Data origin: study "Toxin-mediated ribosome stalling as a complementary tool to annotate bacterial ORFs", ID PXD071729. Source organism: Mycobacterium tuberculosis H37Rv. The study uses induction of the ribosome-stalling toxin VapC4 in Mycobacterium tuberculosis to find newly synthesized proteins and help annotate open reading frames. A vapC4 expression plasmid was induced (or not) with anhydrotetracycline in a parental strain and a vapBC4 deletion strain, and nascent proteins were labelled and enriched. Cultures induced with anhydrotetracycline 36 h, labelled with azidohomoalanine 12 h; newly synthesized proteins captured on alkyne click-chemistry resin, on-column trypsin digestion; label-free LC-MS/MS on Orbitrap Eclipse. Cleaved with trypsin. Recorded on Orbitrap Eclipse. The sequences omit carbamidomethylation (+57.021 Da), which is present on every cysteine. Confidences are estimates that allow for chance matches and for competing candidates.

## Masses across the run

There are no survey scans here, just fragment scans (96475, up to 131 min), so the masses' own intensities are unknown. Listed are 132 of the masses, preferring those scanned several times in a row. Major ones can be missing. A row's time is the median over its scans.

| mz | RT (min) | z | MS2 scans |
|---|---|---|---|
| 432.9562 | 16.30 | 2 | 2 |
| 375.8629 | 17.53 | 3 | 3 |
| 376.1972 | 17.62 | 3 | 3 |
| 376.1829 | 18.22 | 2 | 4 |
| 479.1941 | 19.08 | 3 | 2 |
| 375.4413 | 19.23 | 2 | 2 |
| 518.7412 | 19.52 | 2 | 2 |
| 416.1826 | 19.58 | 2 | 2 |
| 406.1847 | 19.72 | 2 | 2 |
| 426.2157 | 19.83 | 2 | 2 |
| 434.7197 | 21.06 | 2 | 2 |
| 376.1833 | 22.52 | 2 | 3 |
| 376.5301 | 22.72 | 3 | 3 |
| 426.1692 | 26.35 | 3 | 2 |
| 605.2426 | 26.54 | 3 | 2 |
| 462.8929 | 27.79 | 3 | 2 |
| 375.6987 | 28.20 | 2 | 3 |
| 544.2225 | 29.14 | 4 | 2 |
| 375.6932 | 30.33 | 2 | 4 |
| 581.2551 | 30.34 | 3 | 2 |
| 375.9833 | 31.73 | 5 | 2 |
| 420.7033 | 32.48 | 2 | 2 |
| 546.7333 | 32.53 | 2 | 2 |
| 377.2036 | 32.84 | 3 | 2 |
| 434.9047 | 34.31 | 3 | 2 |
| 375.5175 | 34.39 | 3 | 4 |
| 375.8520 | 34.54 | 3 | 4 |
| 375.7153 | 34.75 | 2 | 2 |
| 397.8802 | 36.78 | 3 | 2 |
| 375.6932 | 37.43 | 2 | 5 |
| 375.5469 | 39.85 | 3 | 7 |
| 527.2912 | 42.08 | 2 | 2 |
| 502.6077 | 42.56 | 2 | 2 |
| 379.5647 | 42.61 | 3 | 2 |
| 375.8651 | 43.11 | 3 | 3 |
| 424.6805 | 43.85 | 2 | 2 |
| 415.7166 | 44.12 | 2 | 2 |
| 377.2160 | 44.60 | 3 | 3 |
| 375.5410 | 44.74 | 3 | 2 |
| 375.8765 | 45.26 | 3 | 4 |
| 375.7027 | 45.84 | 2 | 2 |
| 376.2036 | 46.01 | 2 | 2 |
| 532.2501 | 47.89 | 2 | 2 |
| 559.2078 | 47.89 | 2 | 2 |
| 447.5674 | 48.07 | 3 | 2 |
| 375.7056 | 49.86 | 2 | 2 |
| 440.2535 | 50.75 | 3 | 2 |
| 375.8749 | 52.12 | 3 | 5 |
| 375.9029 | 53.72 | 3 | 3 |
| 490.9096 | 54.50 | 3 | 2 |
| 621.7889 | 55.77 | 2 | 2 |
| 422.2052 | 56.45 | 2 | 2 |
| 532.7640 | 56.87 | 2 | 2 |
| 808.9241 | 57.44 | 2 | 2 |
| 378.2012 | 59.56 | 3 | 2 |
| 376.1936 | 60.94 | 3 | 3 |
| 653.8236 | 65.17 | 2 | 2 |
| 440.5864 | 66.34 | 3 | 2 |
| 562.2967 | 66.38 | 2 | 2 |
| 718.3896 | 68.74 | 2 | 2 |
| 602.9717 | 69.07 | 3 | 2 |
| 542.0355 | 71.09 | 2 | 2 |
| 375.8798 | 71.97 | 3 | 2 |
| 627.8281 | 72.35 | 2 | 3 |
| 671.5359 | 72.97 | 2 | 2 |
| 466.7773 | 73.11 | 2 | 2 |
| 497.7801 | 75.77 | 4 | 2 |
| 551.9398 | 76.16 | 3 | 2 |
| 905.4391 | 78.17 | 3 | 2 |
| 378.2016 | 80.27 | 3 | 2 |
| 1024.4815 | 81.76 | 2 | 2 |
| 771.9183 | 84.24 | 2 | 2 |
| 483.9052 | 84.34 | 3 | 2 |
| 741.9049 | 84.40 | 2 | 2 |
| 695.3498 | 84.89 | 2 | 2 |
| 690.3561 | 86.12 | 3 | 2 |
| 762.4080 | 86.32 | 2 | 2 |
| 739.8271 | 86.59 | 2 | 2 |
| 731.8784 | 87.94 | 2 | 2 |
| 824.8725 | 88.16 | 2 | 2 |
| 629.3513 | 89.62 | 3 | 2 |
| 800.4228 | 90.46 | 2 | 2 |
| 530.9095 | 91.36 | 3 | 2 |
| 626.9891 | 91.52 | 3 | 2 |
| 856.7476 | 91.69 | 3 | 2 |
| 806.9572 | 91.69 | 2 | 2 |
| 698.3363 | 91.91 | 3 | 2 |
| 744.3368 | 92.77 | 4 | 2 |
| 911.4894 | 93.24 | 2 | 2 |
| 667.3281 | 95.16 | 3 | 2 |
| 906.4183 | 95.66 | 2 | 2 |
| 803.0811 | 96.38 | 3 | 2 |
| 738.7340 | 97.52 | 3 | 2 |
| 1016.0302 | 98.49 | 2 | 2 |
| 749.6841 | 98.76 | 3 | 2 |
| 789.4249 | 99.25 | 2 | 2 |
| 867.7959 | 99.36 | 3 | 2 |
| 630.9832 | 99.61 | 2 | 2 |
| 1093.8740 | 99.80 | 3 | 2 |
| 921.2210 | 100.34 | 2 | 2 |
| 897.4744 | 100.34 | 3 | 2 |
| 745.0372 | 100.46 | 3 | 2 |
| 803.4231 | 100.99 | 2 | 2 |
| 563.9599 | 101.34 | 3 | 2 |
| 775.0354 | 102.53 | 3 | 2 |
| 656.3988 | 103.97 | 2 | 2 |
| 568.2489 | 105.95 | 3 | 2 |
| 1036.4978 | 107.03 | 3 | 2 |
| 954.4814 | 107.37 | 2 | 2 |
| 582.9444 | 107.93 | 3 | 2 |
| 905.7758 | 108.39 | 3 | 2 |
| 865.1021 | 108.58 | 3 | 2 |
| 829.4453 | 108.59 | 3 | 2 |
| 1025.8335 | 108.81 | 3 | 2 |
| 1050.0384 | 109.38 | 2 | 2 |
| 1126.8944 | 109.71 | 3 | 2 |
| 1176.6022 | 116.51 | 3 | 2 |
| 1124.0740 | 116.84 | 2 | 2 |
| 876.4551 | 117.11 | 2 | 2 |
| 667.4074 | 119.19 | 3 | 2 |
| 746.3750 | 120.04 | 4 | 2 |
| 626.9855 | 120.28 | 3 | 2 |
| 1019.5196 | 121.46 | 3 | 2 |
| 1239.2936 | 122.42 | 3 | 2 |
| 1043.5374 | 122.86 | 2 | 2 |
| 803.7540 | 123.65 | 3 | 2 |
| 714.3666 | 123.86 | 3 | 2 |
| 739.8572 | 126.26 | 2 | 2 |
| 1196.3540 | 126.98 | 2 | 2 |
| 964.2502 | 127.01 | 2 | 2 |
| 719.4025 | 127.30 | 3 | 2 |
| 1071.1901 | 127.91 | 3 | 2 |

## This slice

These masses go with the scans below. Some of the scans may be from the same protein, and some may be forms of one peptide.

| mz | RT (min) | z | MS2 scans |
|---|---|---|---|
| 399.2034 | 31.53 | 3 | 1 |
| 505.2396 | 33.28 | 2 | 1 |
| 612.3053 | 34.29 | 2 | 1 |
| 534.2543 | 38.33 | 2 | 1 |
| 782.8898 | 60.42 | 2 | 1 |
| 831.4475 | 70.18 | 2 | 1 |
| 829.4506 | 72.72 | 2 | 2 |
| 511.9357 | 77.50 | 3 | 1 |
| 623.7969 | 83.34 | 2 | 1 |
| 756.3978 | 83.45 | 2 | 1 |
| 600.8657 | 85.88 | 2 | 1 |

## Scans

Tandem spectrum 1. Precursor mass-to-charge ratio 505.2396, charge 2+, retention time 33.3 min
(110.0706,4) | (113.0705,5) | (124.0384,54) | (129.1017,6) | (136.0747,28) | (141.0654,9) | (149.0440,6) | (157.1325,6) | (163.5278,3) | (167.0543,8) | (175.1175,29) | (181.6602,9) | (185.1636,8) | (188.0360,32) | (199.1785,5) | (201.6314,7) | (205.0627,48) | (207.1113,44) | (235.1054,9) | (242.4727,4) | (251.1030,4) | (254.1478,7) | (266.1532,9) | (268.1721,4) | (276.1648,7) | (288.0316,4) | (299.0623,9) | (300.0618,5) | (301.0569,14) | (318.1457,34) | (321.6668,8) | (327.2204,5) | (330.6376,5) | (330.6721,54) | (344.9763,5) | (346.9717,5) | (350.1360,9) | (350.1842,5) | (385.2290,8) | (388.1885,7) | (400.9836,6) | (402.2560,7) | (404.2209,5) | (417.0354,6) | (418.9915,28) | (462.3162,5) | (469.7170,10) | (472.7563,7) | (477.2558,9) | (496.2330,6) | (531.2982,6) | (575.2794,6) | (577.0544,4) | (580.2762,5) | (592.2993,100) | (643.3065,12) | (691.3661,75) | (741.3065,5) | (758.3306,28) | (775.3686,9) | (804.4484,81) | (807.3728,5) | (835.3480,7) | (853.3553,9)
Proposed peptides:
#1 AYDEEARR (prob. 0.99)
From: Chaperonin GroEL 2 (groEL2, P9WPE7)
Matched peaks:
(110.0706,4) ? | (113.0705,5) ? | (124.0384,54) ? | (129.1017,6) ? | (136.0747,28) immonium Y | (141.0654,9) ? | (149.0440,6) ? | (157.1325,6) ? | (163.5278,3) ? | (167.0543,8) ? | (175.1175,29) y1 | (181.6602,9) ? | (185.1636,8) ? | (188.0360,32) ? | (199.1785,5) ? | (201.6314,7) ? | (205.0627,48) ? | (207.1113,44) a2 | (235.1054,9) b2 | (242.4727,4) ? | (251.1030,4) ? | (254.1478,7) ? | (266.1532,9) y4^2+ | (268.1721,4) ? | (276.1648,7) ? | (288.0316,4) ? | (299.0623,9) ? | (300.0618,5) ? | (301.0569,14) ? | (318.1457,34) ? | (321.6668,8) y5-H2O^2+ | (327.2204,5) ? | (330.6376,5) ? | (330.6721,54) y5^2+ | (344.9763,5) ? | (346.9717,5) ? | (350.1360,9) b3 | (350.1842,5) ? | (385.2290,8) y3-NH3 | (388.1885,7) y6^2+ | (400.9836,6) ? | (402.2560,7) y3 | (404.2209,5) ? | (417.0354,6) ? | (418.9915,28) ? | (462.3162,5) ? | (469.7170,10) y7^2+ | (472.7563,7) ? | (477.2558,9) ? | (496.2330,6) parent-H2O^2+ | (531.2982,6) y4 | (575.2794,6) ? | (577.0544,4) ? | (580.2762,5) ? | (592.2993,100) ? | (643.3065,12) y5-NH3 | (691.3661,75) ? | (741.3065,5) ? | (758.3306,28) y6-NH3 | (775.3686,9) y6 | (804.4484,81) ? | (807.3728,5) ? | (835.3480,7) b7 | (853.3553,9) ?

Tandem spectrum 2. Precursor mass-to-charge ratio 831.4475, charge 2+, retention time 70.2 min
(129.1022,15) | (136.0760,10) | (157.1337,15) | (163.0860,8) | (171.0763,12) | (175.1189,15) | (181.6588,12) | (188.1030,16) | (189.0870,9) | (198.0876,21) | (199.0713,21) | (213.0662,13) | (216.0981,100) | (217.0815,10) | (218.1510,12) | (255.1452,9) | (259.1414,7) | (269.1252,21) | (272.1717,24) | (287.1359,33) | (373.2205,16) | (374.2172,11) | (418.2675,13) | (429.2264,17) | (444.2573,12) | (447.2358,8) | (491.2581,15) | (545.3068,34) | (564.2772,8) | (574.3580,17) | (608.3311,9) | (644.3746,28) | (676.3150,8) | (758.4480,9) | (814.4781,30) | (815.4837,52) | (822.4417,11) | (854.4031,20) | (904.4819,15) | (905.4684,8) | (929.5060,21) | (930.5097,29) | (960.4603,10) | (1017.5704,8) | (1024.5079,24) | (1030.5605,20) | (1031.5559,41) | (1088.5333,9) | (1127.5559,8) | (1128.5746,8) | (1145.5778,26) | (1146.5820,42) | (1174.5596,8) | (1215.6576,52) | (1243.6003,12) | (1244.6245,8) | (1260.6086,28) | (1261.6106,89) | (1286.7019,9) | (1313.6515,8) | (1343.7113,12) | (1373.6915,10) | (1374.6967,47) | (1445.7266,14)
Proposed peptides:
#1 KW[Trp->Kynurenin]GAPTITNDGVSIAK (prob. 0.90)
From: Chaperonin GroEL 2 (groEL2, P9WPE7)
Matched peaks:
(129.1022,15) y1-H2O | (136.0760,10) ? | (157.1337,15) ? | (163.0860,8) ? | (171.0763,12) ? | (175.1189,15) ? | (181.6588,12) ? | (188.1030,16) ? | (189.0870,9) ? | (198.0876,21) ? | (199.0713,21) ? | (213.0662,13) ? | (216.0981,100) ? | (217.0815,10) ? | (218.1510,12) y2 | (255.1452,9) ? | (259.1414,7) ? | (269.1252,21) ? | (272.1717,24) ? | (287.1359,33) ? | (373.2205,16) ? | (374.2172,11) ? | (418.2675,13) y4 | (429.2264,17) b4-H2O | (444.2573,12) ? | (447.2358,8) b4 | (491.2581,15) ? | (545.3068,34) ? | (564.2772,8) b11-H2O^2+ | (574.3580,17) y6 | (608.3311,9) y12^2+ | (644.3746,28) ? | (676.3150,8) ? | (758.4480,9) ? | (814.4781,30) ? | (815.4837,52) ? | (822.4417,11) parent-H2O^2+ | (854.4031,20) ? | (904.4819,15) y9 | (905.4684,8) ? | (929.5060,21) ? | (930.5097,29) ? | (960.4603,10) ? | (1017.5704,8) y10 | (1024.5079,24) ? | (1030.5605,20) ? | (1031.5559,41) ? | (1088.5333,9) b10 | (1127.5559,8) b11-H2O | (1128.5746,8) ? | (1145.5778,26) b11 | (1146.5820,42) ? | (1174.5596,8) ? | (1215.6576,52) y12 | (1243.6003,12) ? | (1244.6245,8) b12 | (1260.6086,28) ? | (1261.6106,89) ? | (1286.7019,9) y13 | (1313.6515,8) b13-H2O | (1343.7113,12) y14 | (1373.6915,10) ? | (1374.6967,47) ? | (1445.7266,14) ?

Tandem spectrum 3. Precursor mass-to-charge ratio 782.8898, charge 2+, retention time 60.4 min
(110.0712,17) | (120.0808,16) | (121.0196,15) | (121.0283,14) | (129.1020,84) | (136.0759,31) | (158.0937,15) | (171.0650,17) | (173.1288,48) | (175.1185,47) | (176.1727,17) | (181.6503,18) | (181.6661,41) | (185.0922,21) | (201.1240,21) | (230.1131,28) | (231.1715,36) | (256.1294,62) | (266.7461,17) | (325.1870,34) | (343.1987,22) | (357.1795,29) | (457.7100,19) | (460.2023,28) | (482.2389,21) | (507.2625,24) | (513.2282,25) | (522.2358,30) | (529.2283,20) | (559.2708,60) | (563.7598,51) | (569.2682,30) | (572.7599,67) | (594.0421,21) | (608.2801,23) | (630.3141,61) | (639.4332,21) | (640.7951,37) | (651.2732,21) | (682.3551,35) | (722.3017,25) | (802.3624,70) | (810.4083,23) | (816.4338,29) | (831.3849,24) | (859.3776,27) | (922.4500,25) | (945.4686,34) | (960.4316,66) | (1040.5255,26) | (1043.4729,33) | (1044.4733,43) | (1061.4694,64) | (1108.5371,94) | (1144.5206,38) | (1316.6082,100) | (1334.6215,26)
Proposed peptides:
#1 KTDDVAGDGTTTATVL (prob. 0.99)
From: Chaperonin GroEL 2 (groEL2, P9WPE7)
Matched peaks:
(110.0712,17) ? | (120.0808,16) ? | (121.0196,15) ? | (121.0283,14) ? | (129.1020,84) ? | (136.0759,31) ? | (158.0937,15) ? | (171.0650,17) ? | (173.1288,48) ? | (175.1185,47) ? | (176.1727,17) ? | (181.6503,18) ? | (181.6661,41) ? | (185.0922,21) ? | (201.1240,21) ? | (230.1131,28) ? | (231.1715,36) y2 | (256.1294,62) ? | (266.7461,17) ? | (325.1870,34) ? | (343.1987,22) ? | (357.1795,29) ? | (457.7100,19) ? | (460.2023,28) b4 | (482.2389,21) ? | (507.2625,24) ? | (513.2282,25) ? | (522.2358,30) b11-H2O^2+ | (529.2283,20) ? | (559.2708,60) b5 | (563.7598,51) ? | (569.2682,30) ? | (572.7599,67) b12-H2O^2+ | (594.0421,21) ? | (608.2801,23) b13-H2O^2+ | (630.3141,61) b6 | (639.4332,21) ? | (640.7951,37) ? | (651.2732,21) ? | (682.3551,35) ? | (722.3017,25) ? | (802.3624,70) b8 | (810.4083,23) ? | (816.4338,29) ? | (831.3849,24) a9 | (859.3776,27) b9 | (922.4500,25) ? | (945.4686,34) ? | (960.4316,66) b10 | (1040.5255,26) ? | (1043.4729,33) b11-H2O | (1044.4733,43) b11-H2O 13C | (1061.4694,64) b11 | (1108.5371,94) ? | (1144.5206,38) b12-H2O | (1316.6082,100) b14-H2O | (1334.6215,26) b14

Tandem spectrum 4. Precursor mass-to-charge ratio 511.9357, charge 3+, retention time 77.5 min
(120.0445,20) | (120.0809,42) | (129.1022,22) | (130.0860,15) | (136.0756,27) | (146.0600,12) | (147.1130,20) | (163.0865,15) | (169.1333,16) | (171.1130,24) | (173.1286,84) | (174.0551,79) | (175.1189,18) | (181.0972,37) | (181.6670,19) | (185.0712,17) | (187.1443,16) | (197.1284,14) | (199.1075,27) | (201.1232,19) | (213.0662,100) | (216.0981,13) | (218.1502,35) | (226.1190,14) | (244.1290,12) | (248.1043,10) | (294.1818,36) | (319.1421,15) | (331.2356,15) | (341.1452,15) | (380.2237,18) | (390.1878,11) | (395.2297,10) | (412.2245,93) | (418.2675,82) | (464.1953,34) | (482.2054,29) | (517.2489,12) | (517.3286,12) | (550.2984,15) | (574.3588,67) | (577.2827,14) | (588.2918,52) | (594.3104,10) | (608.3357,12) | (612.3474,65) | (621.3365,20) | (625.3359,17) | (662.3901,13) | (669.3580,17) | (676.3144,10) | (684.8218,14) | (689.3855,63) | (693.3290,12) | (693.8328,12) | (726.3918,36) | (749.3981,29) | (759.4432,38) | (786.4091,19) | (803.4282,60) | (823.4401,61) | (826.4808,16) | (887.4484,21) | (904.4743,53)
Against scan 2, this peptide measures about 128.10 Da lighter. Recurring here: that scan's y2, y4, y6, y9 and y12^2+. Moved by the same mass: that scan's b4 to 319.1421 (b3 here).
Proposed peptides:
#1 W[Trp->Kynurenin]GAPTITNDGVSIAK (prob. 0.90)
From: Chaperonin GroEL 2 (groEL2, P9WPE7)
Matched peaks:
(120.0445,20) ? | (120.0809,42) ? | (129.1022,22) y1-H2O | (130.0860,15) y1-NH3 | (136.0756,27) ? | (146.0600,12) ? | (147.1130,20) y1 | (163.0865,15) a1 | (169.1333,16) ? | (171.1130,24) ? | (173.1286,84) ? | (174.0551,79) ? | (175.1189,18) ? | (181.0972,37) ? | (181.6670,19) ? | (185.0712,17) ? | (187.1443,16) ? | (197.1284,14) ? | (199.1075,27) ? | (201.1232,19) y2-NH3 | (213.0662,100) ? | (216.0981,13) ? | (218.1502,35) y2 | (226.1190,14) GAP internal | (244.1290,12) GVS internal | (248.1043,10) b2 | (294.1818,36) ? | (319.1421,15) b3 | (331.2356,15) y3 | (341.1452,15) ? | (380.2237,18) ? | (390.1878,11) ? | (395.2297,10) ? | (412.2245,93) ? | (418.2675,82) y4 | (464.1953,34) ? | (482.2054,29) ? | (517.2489,12) b5 | (517.3286,12) ? | (550.2984,15) ? | (574.3588,67) y6 | (577.2827,14) ? | (588.2918,52) ? | (594.3104,10) ? | (608.3357,12) y12^2+ | (612.3474,65) ? | (621.3365,20) ? | (625.3359,17) ? | (662.3901,13) ? | (669.3580,17) ? | (676.3144,10) ? | (684.8218,14) ? | (689.3855,63) y7 | (693.3290,12) ? | (693.8328,12) ? | (726.3918,36) ? | (749.3981,29) ? | (759.4432,38) ? | (786.4091,19) y8-NH3 | (803.4282,60) y8 | (823.4401,61) ? | (826.4808,16) ? | (887.4484,21) y9-NH3 | (904.4743,53) y9

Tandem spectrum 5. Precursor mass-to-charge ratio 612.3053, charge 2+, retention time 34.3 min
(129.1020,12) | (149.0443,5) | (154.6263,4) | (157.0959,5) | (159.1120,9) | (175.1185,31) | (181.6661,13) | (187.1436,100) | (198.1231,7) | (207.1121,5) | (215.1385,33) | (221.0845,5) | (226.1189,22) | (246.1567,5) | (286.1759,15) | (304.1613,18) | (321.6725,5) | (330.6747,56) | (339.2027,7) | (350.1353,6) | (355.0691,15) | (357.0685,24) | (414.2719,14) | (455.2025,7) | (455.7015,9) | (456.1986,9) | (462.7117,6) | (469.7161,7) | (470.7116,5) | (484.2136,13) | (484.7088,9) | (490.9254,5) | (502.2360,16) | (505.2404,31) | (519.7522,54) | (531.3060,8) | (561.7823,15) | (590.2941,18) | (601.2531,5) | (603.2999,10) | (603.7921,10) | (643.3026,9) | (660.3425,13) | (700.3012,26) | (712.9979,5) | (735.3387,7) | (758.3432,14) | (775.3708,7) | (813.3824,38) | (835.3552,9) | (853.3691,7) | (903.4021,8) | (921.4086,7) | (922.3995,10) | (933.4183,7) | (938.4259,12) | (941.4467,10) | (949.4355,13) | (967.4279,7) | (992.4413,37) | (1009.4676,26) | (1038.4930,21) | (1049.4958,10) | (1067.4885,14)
Against scan 1, the neutral mass is about 214.13 Da heavier. Recurring here: scan 1's y1, y4, y5^2+, y6 and y7^2+. Shifted by that mass: scan 1's b7 to 1049.4958 (b9 here).
Proposed peptides:
#1 TIAYDEEARR (prob. 0.99)
From: Chaperonin GroEL 2 (groEL2, P9WPE7)
Matched peaks:
(129.1020,12) ? | (149.0443,5) ? | (154.6263,4) ? | (157.0959,5) ? | (159.1120,9) ? | (175.1185,31) y1 | (181.6661,13) ? | (187.1436,100) a2 | (198.1231,7) ? | (207.1121,5) ? | (215.1385,33) b2 | (221.0845,5) ? | (226.1189,22) ? | (246.1567,5) ? | (286.1759,15) b3 | (304.1613,18) ? | (321.6725,5) y5-H2O^2+ | (330.6747,56) y5^2+ | (339.2027,7) ? | (350.1353,6) AYD internal | (355.0691,15) ? | (357.0685,24) ? | (414.2719,14) ? | (455.2025,7) ? | (455.7015,9) ? | (456.1986,9) ? | (462.7117,6) ? | (469.7161,7) y7^2+ | (470.7116,5) ? | (484.2136,13) ? | (484.7088,9) ? | (490.9254,5) ? | (502.2360,16) ? | (505.2404,31) y8^2+ | (519.7522,54) ? | (531.3060,8) y4 | (561.7823,15) y9^2+ | (590.2941,18) ? | (601.2531,5) ? | (603.2999,10) parent-H2O^2+ | (603.7921,10) parent-NH3^2+ | (643.3026,9) ? | (660.3425,13) y5 | (700.3012,26) ? | (712.9979,5) ? | (735.3387,7) ? | (758.3432,14) y6-NH3 | (775.3708,7) y6 | (813.3824,38) ? | (835.3552,9) ? | (853.3691,7) ? | (903.4021,8) ? | (921.4086,7) y7-NH3 | (922.3995,10) ? | (933.4183,7) ? | (938.4259,12) y7 | (941.4467,10) ? | (949.4355,13) ? | (967.4279,7) ? | (992.4413,37) y8-NH3 | (1009.4676,26) y8 | (1038.4930,21) ? | (1049.4958,10) b9 | (1067.4885,14) ?

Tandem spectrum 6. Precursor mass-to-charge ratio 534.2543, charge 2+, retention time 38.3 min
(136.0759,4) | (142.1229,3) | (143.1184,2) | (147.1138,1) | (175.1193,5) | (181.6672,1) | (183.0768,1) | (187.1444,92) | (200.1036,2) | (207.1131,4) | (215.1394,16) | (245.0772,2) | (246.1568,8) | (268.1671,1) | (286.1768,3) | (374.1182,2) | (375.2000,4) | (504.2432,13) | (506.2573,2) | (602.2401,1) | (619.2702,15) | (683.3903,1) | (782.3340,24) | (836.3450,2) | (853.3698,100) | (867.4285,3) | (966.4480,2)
Compared with scan 5, the neutral mass is about 156.10 Da lighter. Shared peaks include scan 5's b2, b3 and y1. Moved by the same mass: that scan's y4 to 375.2000 (y3 here), y5 to 504.2432 (y4 here), y6 to 619.2702 (y5 here), y7 to 782.3340 (y6 here), y8 to 853.3698 (y7 here).
Proposed peptides:
#1 TIAYDEEAR (prob. 0.99)
From: Chaperonin GroEL 2 (groEL2, P9WPE7)
Matched peaks:
(136.0759,4) immonium Y | (142.1229,3) ? | (143.1184,2) ? | (147.1138,1) ? | (175.1193,5) y1 | (181.6672,1) ? | (183.0768,1) ? | (187.1444,92) a2 | (200.1036,2) ? | (207.1131,4) ? | (215.1394,16) b2 | (245.0772,2) DE internal | (246.1568,8) y2 | (268.1671,1) b3-H2O | (286.1768,3) b3 | (374.1182,2) DEE internal | (375.2000,4) y3 | (504.2432,13) y4 | (506.2573,2) ? | (602.2401,1) y5-NH3 | (619.2702,15) y5 | (683.3903,1) ? | (782.3340,24) y6 | (836.3450,2) y7-NH3 | (853.3698,100) y7 | (867.4285,3) ? | (966.4480,2) y8

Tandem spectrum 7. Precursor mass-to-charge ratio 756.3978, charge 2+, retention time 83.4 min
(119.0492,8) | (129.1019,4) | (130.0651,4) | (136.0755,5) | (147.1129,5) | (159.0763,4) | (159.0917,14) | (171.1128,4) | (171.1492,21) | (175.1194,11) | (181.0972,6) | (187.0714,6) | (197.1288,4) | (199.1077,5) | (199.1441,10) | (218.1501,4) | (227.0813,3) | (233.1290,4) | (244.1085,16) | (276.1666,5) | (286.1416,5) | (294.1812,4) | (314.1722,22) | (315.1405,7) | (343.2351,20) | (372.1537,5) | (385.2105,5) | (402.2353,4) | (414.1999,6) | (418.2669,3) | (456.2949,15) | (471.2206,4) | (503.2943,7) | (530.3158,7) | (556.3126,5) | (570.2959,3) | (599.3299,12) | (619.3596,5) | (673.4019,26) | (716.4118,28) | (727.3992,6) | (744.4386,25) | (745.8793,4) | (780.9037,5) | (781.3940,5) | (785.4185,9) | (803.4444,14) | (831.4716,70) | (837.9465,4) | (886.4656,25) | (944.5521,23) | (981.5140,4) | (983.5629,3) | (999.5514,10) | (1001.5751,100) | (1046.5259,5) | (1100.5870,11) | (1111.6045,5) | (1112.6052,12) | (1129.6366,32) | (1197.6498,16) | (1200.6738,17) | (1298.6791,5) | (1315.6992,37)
Relative to scan 4, the neutral mass is about 22.00 Da lighter. Shared peaks include that scan's y1, y2 and y4.
Proposed peptides:
#1 WGAPTITND[Dehydrated]GVSIAK (prob. 0.75)
From: Chaperonin GroEL 2 (groEL2, P9WPE7), if the peptide is right
Matched peaks:
(119.0492,8) ? | (129.1019,4) y1-H2O | (130.0651,4) ? | (136.0755,5) ? | (147.1129,5) y1 | (159.0763,4) ? | (159.0917,14) immonium W | (171.1128,4) ? | (171.1492,21) ? | (175.1194,11) ? | (181.0972,6) ? | (187.0714,6) ? | (197.1288,4) ? | (199.1077,5) ? | (199.1441,10) ? | (218.1501,4) y2 | (227.0813,3) ? | (233.1290,4) ? | (244.1085,16) b2 | (276.1666,5) ? | (286.1416,5) ? | (294.1812,4) ? | (314.1722,22) ? | (315.1405,7) ? | (343.2351,20) ? | (372.1537,5) ? | (385.2105,5) ? | (402.2353,4) ? | (414.1999,6) ? | (418.2669,3) y4 | (456.2949,15) ? | (471.2206,4) ? | (503.2943,7) ? | (530.3158,7) ? | (556.3126,5) ? | (570.2959,3) ? | (599.3299,12) y12^2+ | (619.3596,5) ? | (673.4019,26) ? | (716.4118,28) ? | (727.3992,6) ? | (744.4386,25) ? | (745.8793,4) ? | (780.9037,5) ? | (781.3940,5) ? | (785.4185,9) y8 | (803.4444,14) ? | (831.4716,70) ? | (837.9465,4) ? | (886.4656,25) y9 | (944.5521,23) ? | (981.5140,4) ? | (983.5629,3) ? | (999.5514,10) y10 | (1001.5751,100) ? | (1046.5259,5) ? | (1100.5870,11) y11 | (1111.6045,5) ? | (1112.6052,12) ? | (1129.6366,32) ? | (1197.6498,16) y12 | (1200.6738,17) ? | (1298.6791,5) ? | (1315.6992,37) ?

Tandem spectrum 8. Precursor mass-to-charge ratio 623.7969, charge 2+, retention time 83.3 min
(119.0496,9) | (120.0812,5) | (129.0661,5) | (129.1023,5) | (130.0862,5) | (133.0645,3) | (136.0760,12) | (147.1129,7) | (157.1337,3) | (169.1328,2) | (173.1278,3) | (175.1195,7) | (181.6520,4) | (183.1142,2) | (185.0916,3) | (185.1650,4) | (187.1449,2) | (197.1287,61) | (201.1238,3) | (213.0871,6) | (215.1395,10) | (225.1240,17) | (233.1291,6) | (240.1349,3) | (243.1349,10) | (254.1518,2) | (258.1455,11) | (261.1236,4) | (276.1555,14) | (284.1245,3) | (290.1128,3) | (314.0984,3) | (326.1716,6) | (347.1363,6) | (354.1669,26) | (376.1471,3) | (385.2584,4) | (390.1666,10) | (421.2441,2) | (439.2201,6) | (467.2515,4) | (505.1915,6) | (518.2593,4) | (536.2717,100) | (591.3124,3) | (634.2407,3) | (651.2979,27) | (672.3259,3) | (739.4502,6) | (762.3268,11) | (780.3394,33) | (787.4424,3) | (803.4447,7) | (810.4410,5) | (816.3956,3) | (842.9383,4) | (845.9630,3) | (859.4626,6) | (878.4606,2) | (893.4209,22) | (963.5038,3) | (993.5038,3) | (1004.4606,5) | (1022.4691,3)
Proposed peptides:
#1 EIE[Dehydrated]LEDPYEK (prob. 0.65)
#2 E[Dehydrated]IELEDPYEK (prob. 0.25)
From: Chaperonin GroEL 2 (groEL2, P9WPE7)
Matched peaks for the leading candidate:
(119.0496,9) ? | (120.0812,5) ? | (129.0661,5) ? | (129.1023,5) y1-H2O | (130.0862,5) y1-NH3 | (133.0645,3) ? | (136.0760,12) immonium Y | (147.1129,7) y1 | (157.1337,3) ? | (169.1328,2) ? | (173.1278,3) ? | (175.1195,7) ? | (181.6520,4) ? | (183.1142,2) ? | (185.0916,3) DP-CO internal | (185.1650,4) ? | (187.1449,2) ? | (197.1287,61) ? | (201.1238,3) ? | (213.0871,6) DP internal | (215.1395,10) a2 | (225.1240,17) b2-H2O | (233.1291,6) PY-CO internal | (240.1349,3) ? | (243.1349,10) b2 | (254.1518,2) ? | (258.1455,11) y2-H2O | (261.1236,4) PY internal | (276.1555,14) y2 | (284.1245,3) ? | (290.1128,3) ? | (314.0984,3) ? | (326.1716,6) a3 | (347.1363,6) ? | (354.1669,26) b3 | (376.1471,3) ? | (385.2584,4) ? | (390.1666,10) PYE internal | (421.2441,2) ? | (439.2201,6) y3 | (467.2515,4) b4 | (505.1915,6) EDPY internal | (518.2593,4) y4-H2O | (536.2717,100) y4 | (591.3124,3) ? | (634.2407,3) ? | (651.2979,27) y5 | (672.3259,3) ? | (739.4502,6) ? | (762.3268,11) y6-H2O | (780.3394,33) y6 | (787.4424,3) ? | (803.4447,7) ? | (810.4410,5) ? | (816.3956,3) ? | (842.9383,4) ? | (845.9630,3) ? | (859.4626,6) ? | (878.4606,2) ? | (893.4209,22) y7 | (963.5038,3) ? | (993.5038,3) ? | (1004.4606,5) y8 | (1022.4691,3) ?

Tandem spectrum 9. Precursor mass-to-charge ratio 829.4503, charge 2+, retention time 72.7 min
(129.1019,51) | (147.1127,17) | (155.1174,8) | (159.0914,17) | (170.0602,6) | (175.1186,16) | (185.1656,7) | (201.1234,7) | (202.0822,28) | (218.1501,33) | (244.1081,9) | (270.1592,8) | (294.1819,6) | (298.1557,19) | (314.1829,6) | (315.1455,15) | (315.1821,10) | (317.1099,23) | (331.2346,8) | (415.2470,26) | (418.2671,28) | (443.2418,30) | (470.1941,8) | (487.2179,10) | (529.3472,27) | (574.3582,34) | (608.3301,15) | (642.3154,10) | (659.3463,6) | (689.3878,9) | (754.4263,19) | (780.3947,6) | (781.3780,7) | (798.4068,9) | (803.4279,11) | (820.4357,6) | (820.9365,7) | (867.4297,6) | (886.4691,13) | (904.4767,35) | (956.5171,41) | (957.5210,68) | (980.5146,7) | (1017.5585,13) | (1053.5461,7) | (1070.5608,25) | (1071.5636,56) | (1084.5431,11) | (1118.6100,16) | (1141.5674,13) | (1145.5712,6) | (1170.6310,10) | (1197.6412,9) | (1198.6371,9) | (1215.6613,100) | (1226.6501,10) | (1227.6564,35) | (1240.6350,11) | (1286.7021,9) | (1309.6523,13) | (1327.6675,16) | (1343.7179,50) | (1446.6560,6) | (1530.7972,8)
Compared with scan 2, the neutral mass is about 3.99 Da lighter. The peaks in common include that scan's y4, y6, y9, y10, y12, y12^2+, y13 and y14. Moved by the same mass: that scan's b4 to 443.2418, b10 to 1084.5431, b11 to 1141.5674, b12 to 1240.6350.
Proposed peptides:
#1 KWGAPTITNDGVSIAK (prob. 0.99)
From: Chaperonin GroEL 2 (groEL2, P9WPE7)
Matched peaks:
(129.1019,51) y1-H2O | (147.1127,17) y1 | (155.1174,8) ? | (159.0914,17) immonium W | (170.0602,6) ? | (175.1186,16) ? | (185.1656,7) ? | (201.1234,7) y2-NH3 | (202.0822,28) ? | (218.1501,33) y2 | (244.1081,9) WG internal | (270.1592,8) ? | (294.1819,6) ? | (298.1557,19) b2-NH3 | (314.1829,6) ? | (315.1455,15) WGA internal | (315.1821,10) b2 | (317.1099,23) ? | (331.2346,8) y3 | (415.2470,26) a4 | (418.2671,28) y4 | (443.2418,30) b4 | (470.1941,8) ? | (487.2179,10) ? | (529.3472,27) ? | (574.3582,34) y6 | (608.3301,15) y12^2+ | (642.3154,10) PTITND internal | (659.3463,6) ? | (689.3878,9) y7 | (754.4263,19) b7 | (780.3947,6) ? | (781.3780,7) ? | (798.4068,9) ? | (803.4279,11) y8 | (820.4357,6) ? | (820.9365,7) parent-NH3^2+ | (867.4297,6) ? | (886.4691,13) y9-H2O | (904.4767,35) y9 | (956.5171,41) ? | (957.5210,68) ? | (980.5146,7) ? | (1017.5585,13) y10 | (1053.5461,7) ? | (1070.5608,25) ? | (1071.5636,56) ? | (1084.5431,11) b10 | (1118.6100,16) y11 | (1141.5674,13) b11 | (1145.5712,6) ? | (1170.6310,10) ? | (1197.6412,9) y12-H2O | (1198.6371,9) y12-NH3 | (1215.6613,100) y12 | (1226.6501,10) ? | (1227.6564,35) ? | (1240.6350,11) b12 | (1286.7021,9) y13 | (1309.6523,13) b13-H2O | (1327.6675,16) b13 | (1343.7179,50) y14 | (1446.6560,6) ? | (1530.7972,8) ?

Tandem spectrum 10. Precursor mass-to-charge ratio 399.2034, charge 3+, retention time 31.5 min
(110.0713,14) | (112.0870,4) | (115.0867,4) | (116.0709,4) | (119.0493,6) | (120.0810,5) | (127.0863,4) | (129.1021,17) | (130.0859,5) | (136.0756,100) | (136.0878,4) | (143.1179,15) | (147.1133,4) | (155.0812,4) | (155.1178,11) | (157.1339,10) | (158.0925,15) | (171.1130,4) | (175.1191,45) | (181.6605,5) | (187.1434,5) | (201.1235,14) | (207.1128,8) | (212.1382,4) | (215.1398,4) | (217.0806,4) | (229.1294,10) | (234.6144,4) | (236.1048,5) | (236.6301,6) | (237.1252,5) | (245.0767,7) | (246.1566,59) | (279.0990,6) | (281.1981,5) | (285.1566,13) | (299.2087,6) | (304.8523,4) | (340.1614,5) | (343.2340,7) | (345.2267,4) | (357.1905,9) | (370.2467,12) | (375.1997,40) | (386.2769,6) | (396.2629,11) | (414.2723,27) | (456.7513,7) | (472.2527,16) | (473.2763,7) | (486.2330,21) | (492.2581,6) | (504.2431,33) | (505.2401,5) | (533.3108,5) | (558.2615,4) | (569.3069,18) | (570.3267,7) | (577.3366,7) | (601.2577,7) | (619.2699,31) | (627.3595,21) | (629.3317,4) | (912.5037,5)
Relative to scan 6, this peptide measures about 128.09 Da heavier. Recurring here: that scan's y1, y2, y3, y4 and y5. Moved by the same mass: that scan's b2 to 343.2340 (b3 here), b3 to 414.2723 (b4 here).
Proposed peptides:
#1 KTIAYDEEAR (prob. 0.99)
From: Chaperonin GroEL 2 (groEL2, P9WPE7)
Matched peaks:
(110.0713,14) ? | (112.0870,4) immonium R-NH3 | (115.0867,4) ? | (116.0709,4) ? | (119.0493,6) ? | (120.0810,5) ? | (127.0863,4) ? | (129.1021,17) ? | (130.0859,5) ? | (136.0756,100) immonium Y | (136.0878,4) ? | (143.1179,15) ? | (147.1133,4) ? | (155.0812,4) ? | (155.1178,11) ? | (157.1339,10) ? | (158.0925,15) y1-NH3 | (171.1130,4) ? | (175.1191,45) y1 | (181.6605,5) ? | (187.1434,5) TI-CO internal | (201.1235,14) ? | (207.1128,8) ? | (212.1382,4) b2-H2O | (215.1398,4) TI internal | (217.0806,4) DE-CO internal | (229.1294,10) y2-NH3 | (234.6144,4) ? | (236.1048,5) ? | (236.6301,6) ? | (237.1252,5) ? | (245.0767,7) DE internal | (246.1566,59) y2 | (279.0990,6) YD internal | (281.1981,5) ? | (285.1566,13) ? | (299.2087,6) ? | (304.8523,4) ? | (340.1614,5) ? | (343.2340,7) b3 | (345.2267,4) ? | (357.1905,9) y3-H2O | (370.2467,12) ? | (375.1997,40) y3 | (386.2769,6) a4 | (396.2629,11) b4-H2O | (414.2723,27) b4 | (456.7513,7) ? | (472.2527,16) ? | (473.2763,7) ? | (486.2330,21) y4-H2O | (492.2581,6) ? | (504.2431,33) y4 | (505.2401,5) ? | (533.3108,5) ? | (558.2615,4) ? | (569.3069,18) ? | (570.3267,7) ? | (577.3366,7) b5 | (601.2577,7) y5-H2O | (619.2699,31) y5 | (627.3595,21) ? | (629.3317,4) ? | (912.5037,5) ?

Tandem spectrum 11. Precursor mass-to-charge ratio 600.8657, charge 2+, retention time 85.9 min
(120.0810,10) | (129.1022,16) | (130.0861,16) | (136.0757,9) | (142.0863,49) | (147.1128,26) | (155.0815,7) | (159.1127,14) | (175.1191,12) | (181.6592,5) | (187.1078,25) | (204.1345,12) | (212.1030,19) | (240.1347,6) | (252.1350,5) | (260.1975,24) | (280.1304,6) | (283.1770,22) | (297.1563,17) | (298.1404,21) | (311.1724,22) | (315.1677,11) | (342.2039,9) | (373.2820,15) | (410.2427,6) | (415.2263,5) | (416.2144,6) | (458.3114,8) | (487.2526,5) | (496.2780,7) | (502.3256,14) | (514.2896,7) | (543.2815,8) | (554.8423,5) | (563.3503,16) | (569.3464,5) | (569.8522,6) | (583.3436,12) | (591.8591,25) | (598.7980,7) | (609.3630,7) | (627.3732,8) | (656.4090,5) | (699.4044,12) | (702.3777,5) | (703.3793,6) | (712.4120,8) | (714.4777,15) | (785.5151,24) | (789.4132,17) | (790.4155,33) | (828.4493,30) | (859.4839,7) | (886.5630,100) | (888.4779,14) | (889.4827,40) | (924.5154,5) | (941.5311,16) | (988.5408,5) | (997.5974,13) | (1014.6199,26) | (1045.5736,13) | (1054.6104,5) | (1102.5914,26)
Proposed peptides:
#1 AVEKVAETLLK (prob. 0.85)
From: a variant or close relative of Chaperonin GroEL 2 (groEL2, P9WPE7)
Matched peaks:
(120.0810,10) ? | (129.1022,16) y1-H2O | (130.0861,16) y1-NH3 | (136.0757,9) ? | (142.0863,49) ? | (147.1128,26) y1 | (155.0815,7) ? | (159.1127,14) ? | (175.1191,12) ? | (181.6592,5) ? | (187.1078,25) ? | (204.1345,12) ? | (212.1030,19) ? | (240.1347,6) ? | (252.1350,5) ? | (260.1975,24) y2 | (280.1304,6) ? | (283.1770,22) ? | (297.1563,17) ? | (298.1404,21) ? | (311.1724,22) ? | (315.1677,11) ? | (342.2039,9) ? | (373.2820,15) y3 | (410.2427,6) b4-H2O | (415.2263,5) ? | (416.2144,6) ? | (458.3114,8) ? | (487.2526,5) ? | (496.2780,7) ? | (502.3256,14) ? | (514.2896,7) ? | (543.2815,8) ? | (554.8423,5) ? | (563.3503,16) ? | (569.3464,5) ? | (569.8522,6) ? | (583.3436,12) ? | (591.8591,25) parent-H2O^2+ | (598.7980,7) ? | (609.3630,7) ? | (627.3732,8) ? | (656.4090,5) ? | (699.4044,12) ? | (702.3777,5) ? | (703.3793,6) ? | (712.4120,8) ? | (714.4777,15) ? | (785.5151,24) ? | (789.4132,17) ? | (790.4155,33) ? | (828.4493,30) b8 | (859.4839,7) ? | (886.5630,100) ? | (888.4779,14) ? | (889.4827,40) ? | (924.5154,5) ? | (941.5311,16) b9 | (988.5408,5) ? | (997.5974,13) ? | (1014.6199,26) ? | (1045.5736,13) ? | (1054.6104,5) b10 | (1102.5914,26) ?

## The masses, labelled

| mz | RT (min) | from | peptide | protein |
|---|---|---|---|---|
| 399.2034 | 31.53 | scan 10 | KTIAYDEEAR | groEL2 |
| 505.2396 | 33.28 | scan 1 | AYDEEARR | groEL2 |
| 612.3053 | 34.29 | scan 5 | TIAYDEEARR | groEL2 |
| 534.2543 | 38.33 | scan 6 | TIAYDEEAR | groEL2 |
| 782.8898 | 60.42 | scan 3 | KTDDVAGDGTTTATVL | groEL2 |
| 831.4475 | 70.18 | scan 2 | KW[Trp->Kynurenin]GAPTITNDGVSIAK | groEL2 |
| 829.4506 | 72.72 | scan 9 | KWGAPTITNDGVSIAK | groEL2 |
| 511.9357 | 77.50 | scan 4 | W[Trp->Kynurenin]GAPTITNDGVSIAK | groEL2 |
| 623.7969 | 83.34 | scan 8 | EIE[Dehydrated]LEDPYEK (site uncertain) | groEL2 |
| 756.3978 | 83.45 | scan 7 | WGAPTITND[Dehydrated]GVSIAK (uncertain) | groEL2, if the peptide is right |
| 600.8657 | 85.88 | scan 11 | AVEKVAETLLK | a variant or close relative of groEL2 |

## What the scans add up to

- Scans 1, 2, 3, 4, 5, 6, 8, 9, 10 and 11: 9 peptides of Chaperonin GroEL 2 (groEL2, P9WPE7) or of its close relatives. Scan 7 may belong here too.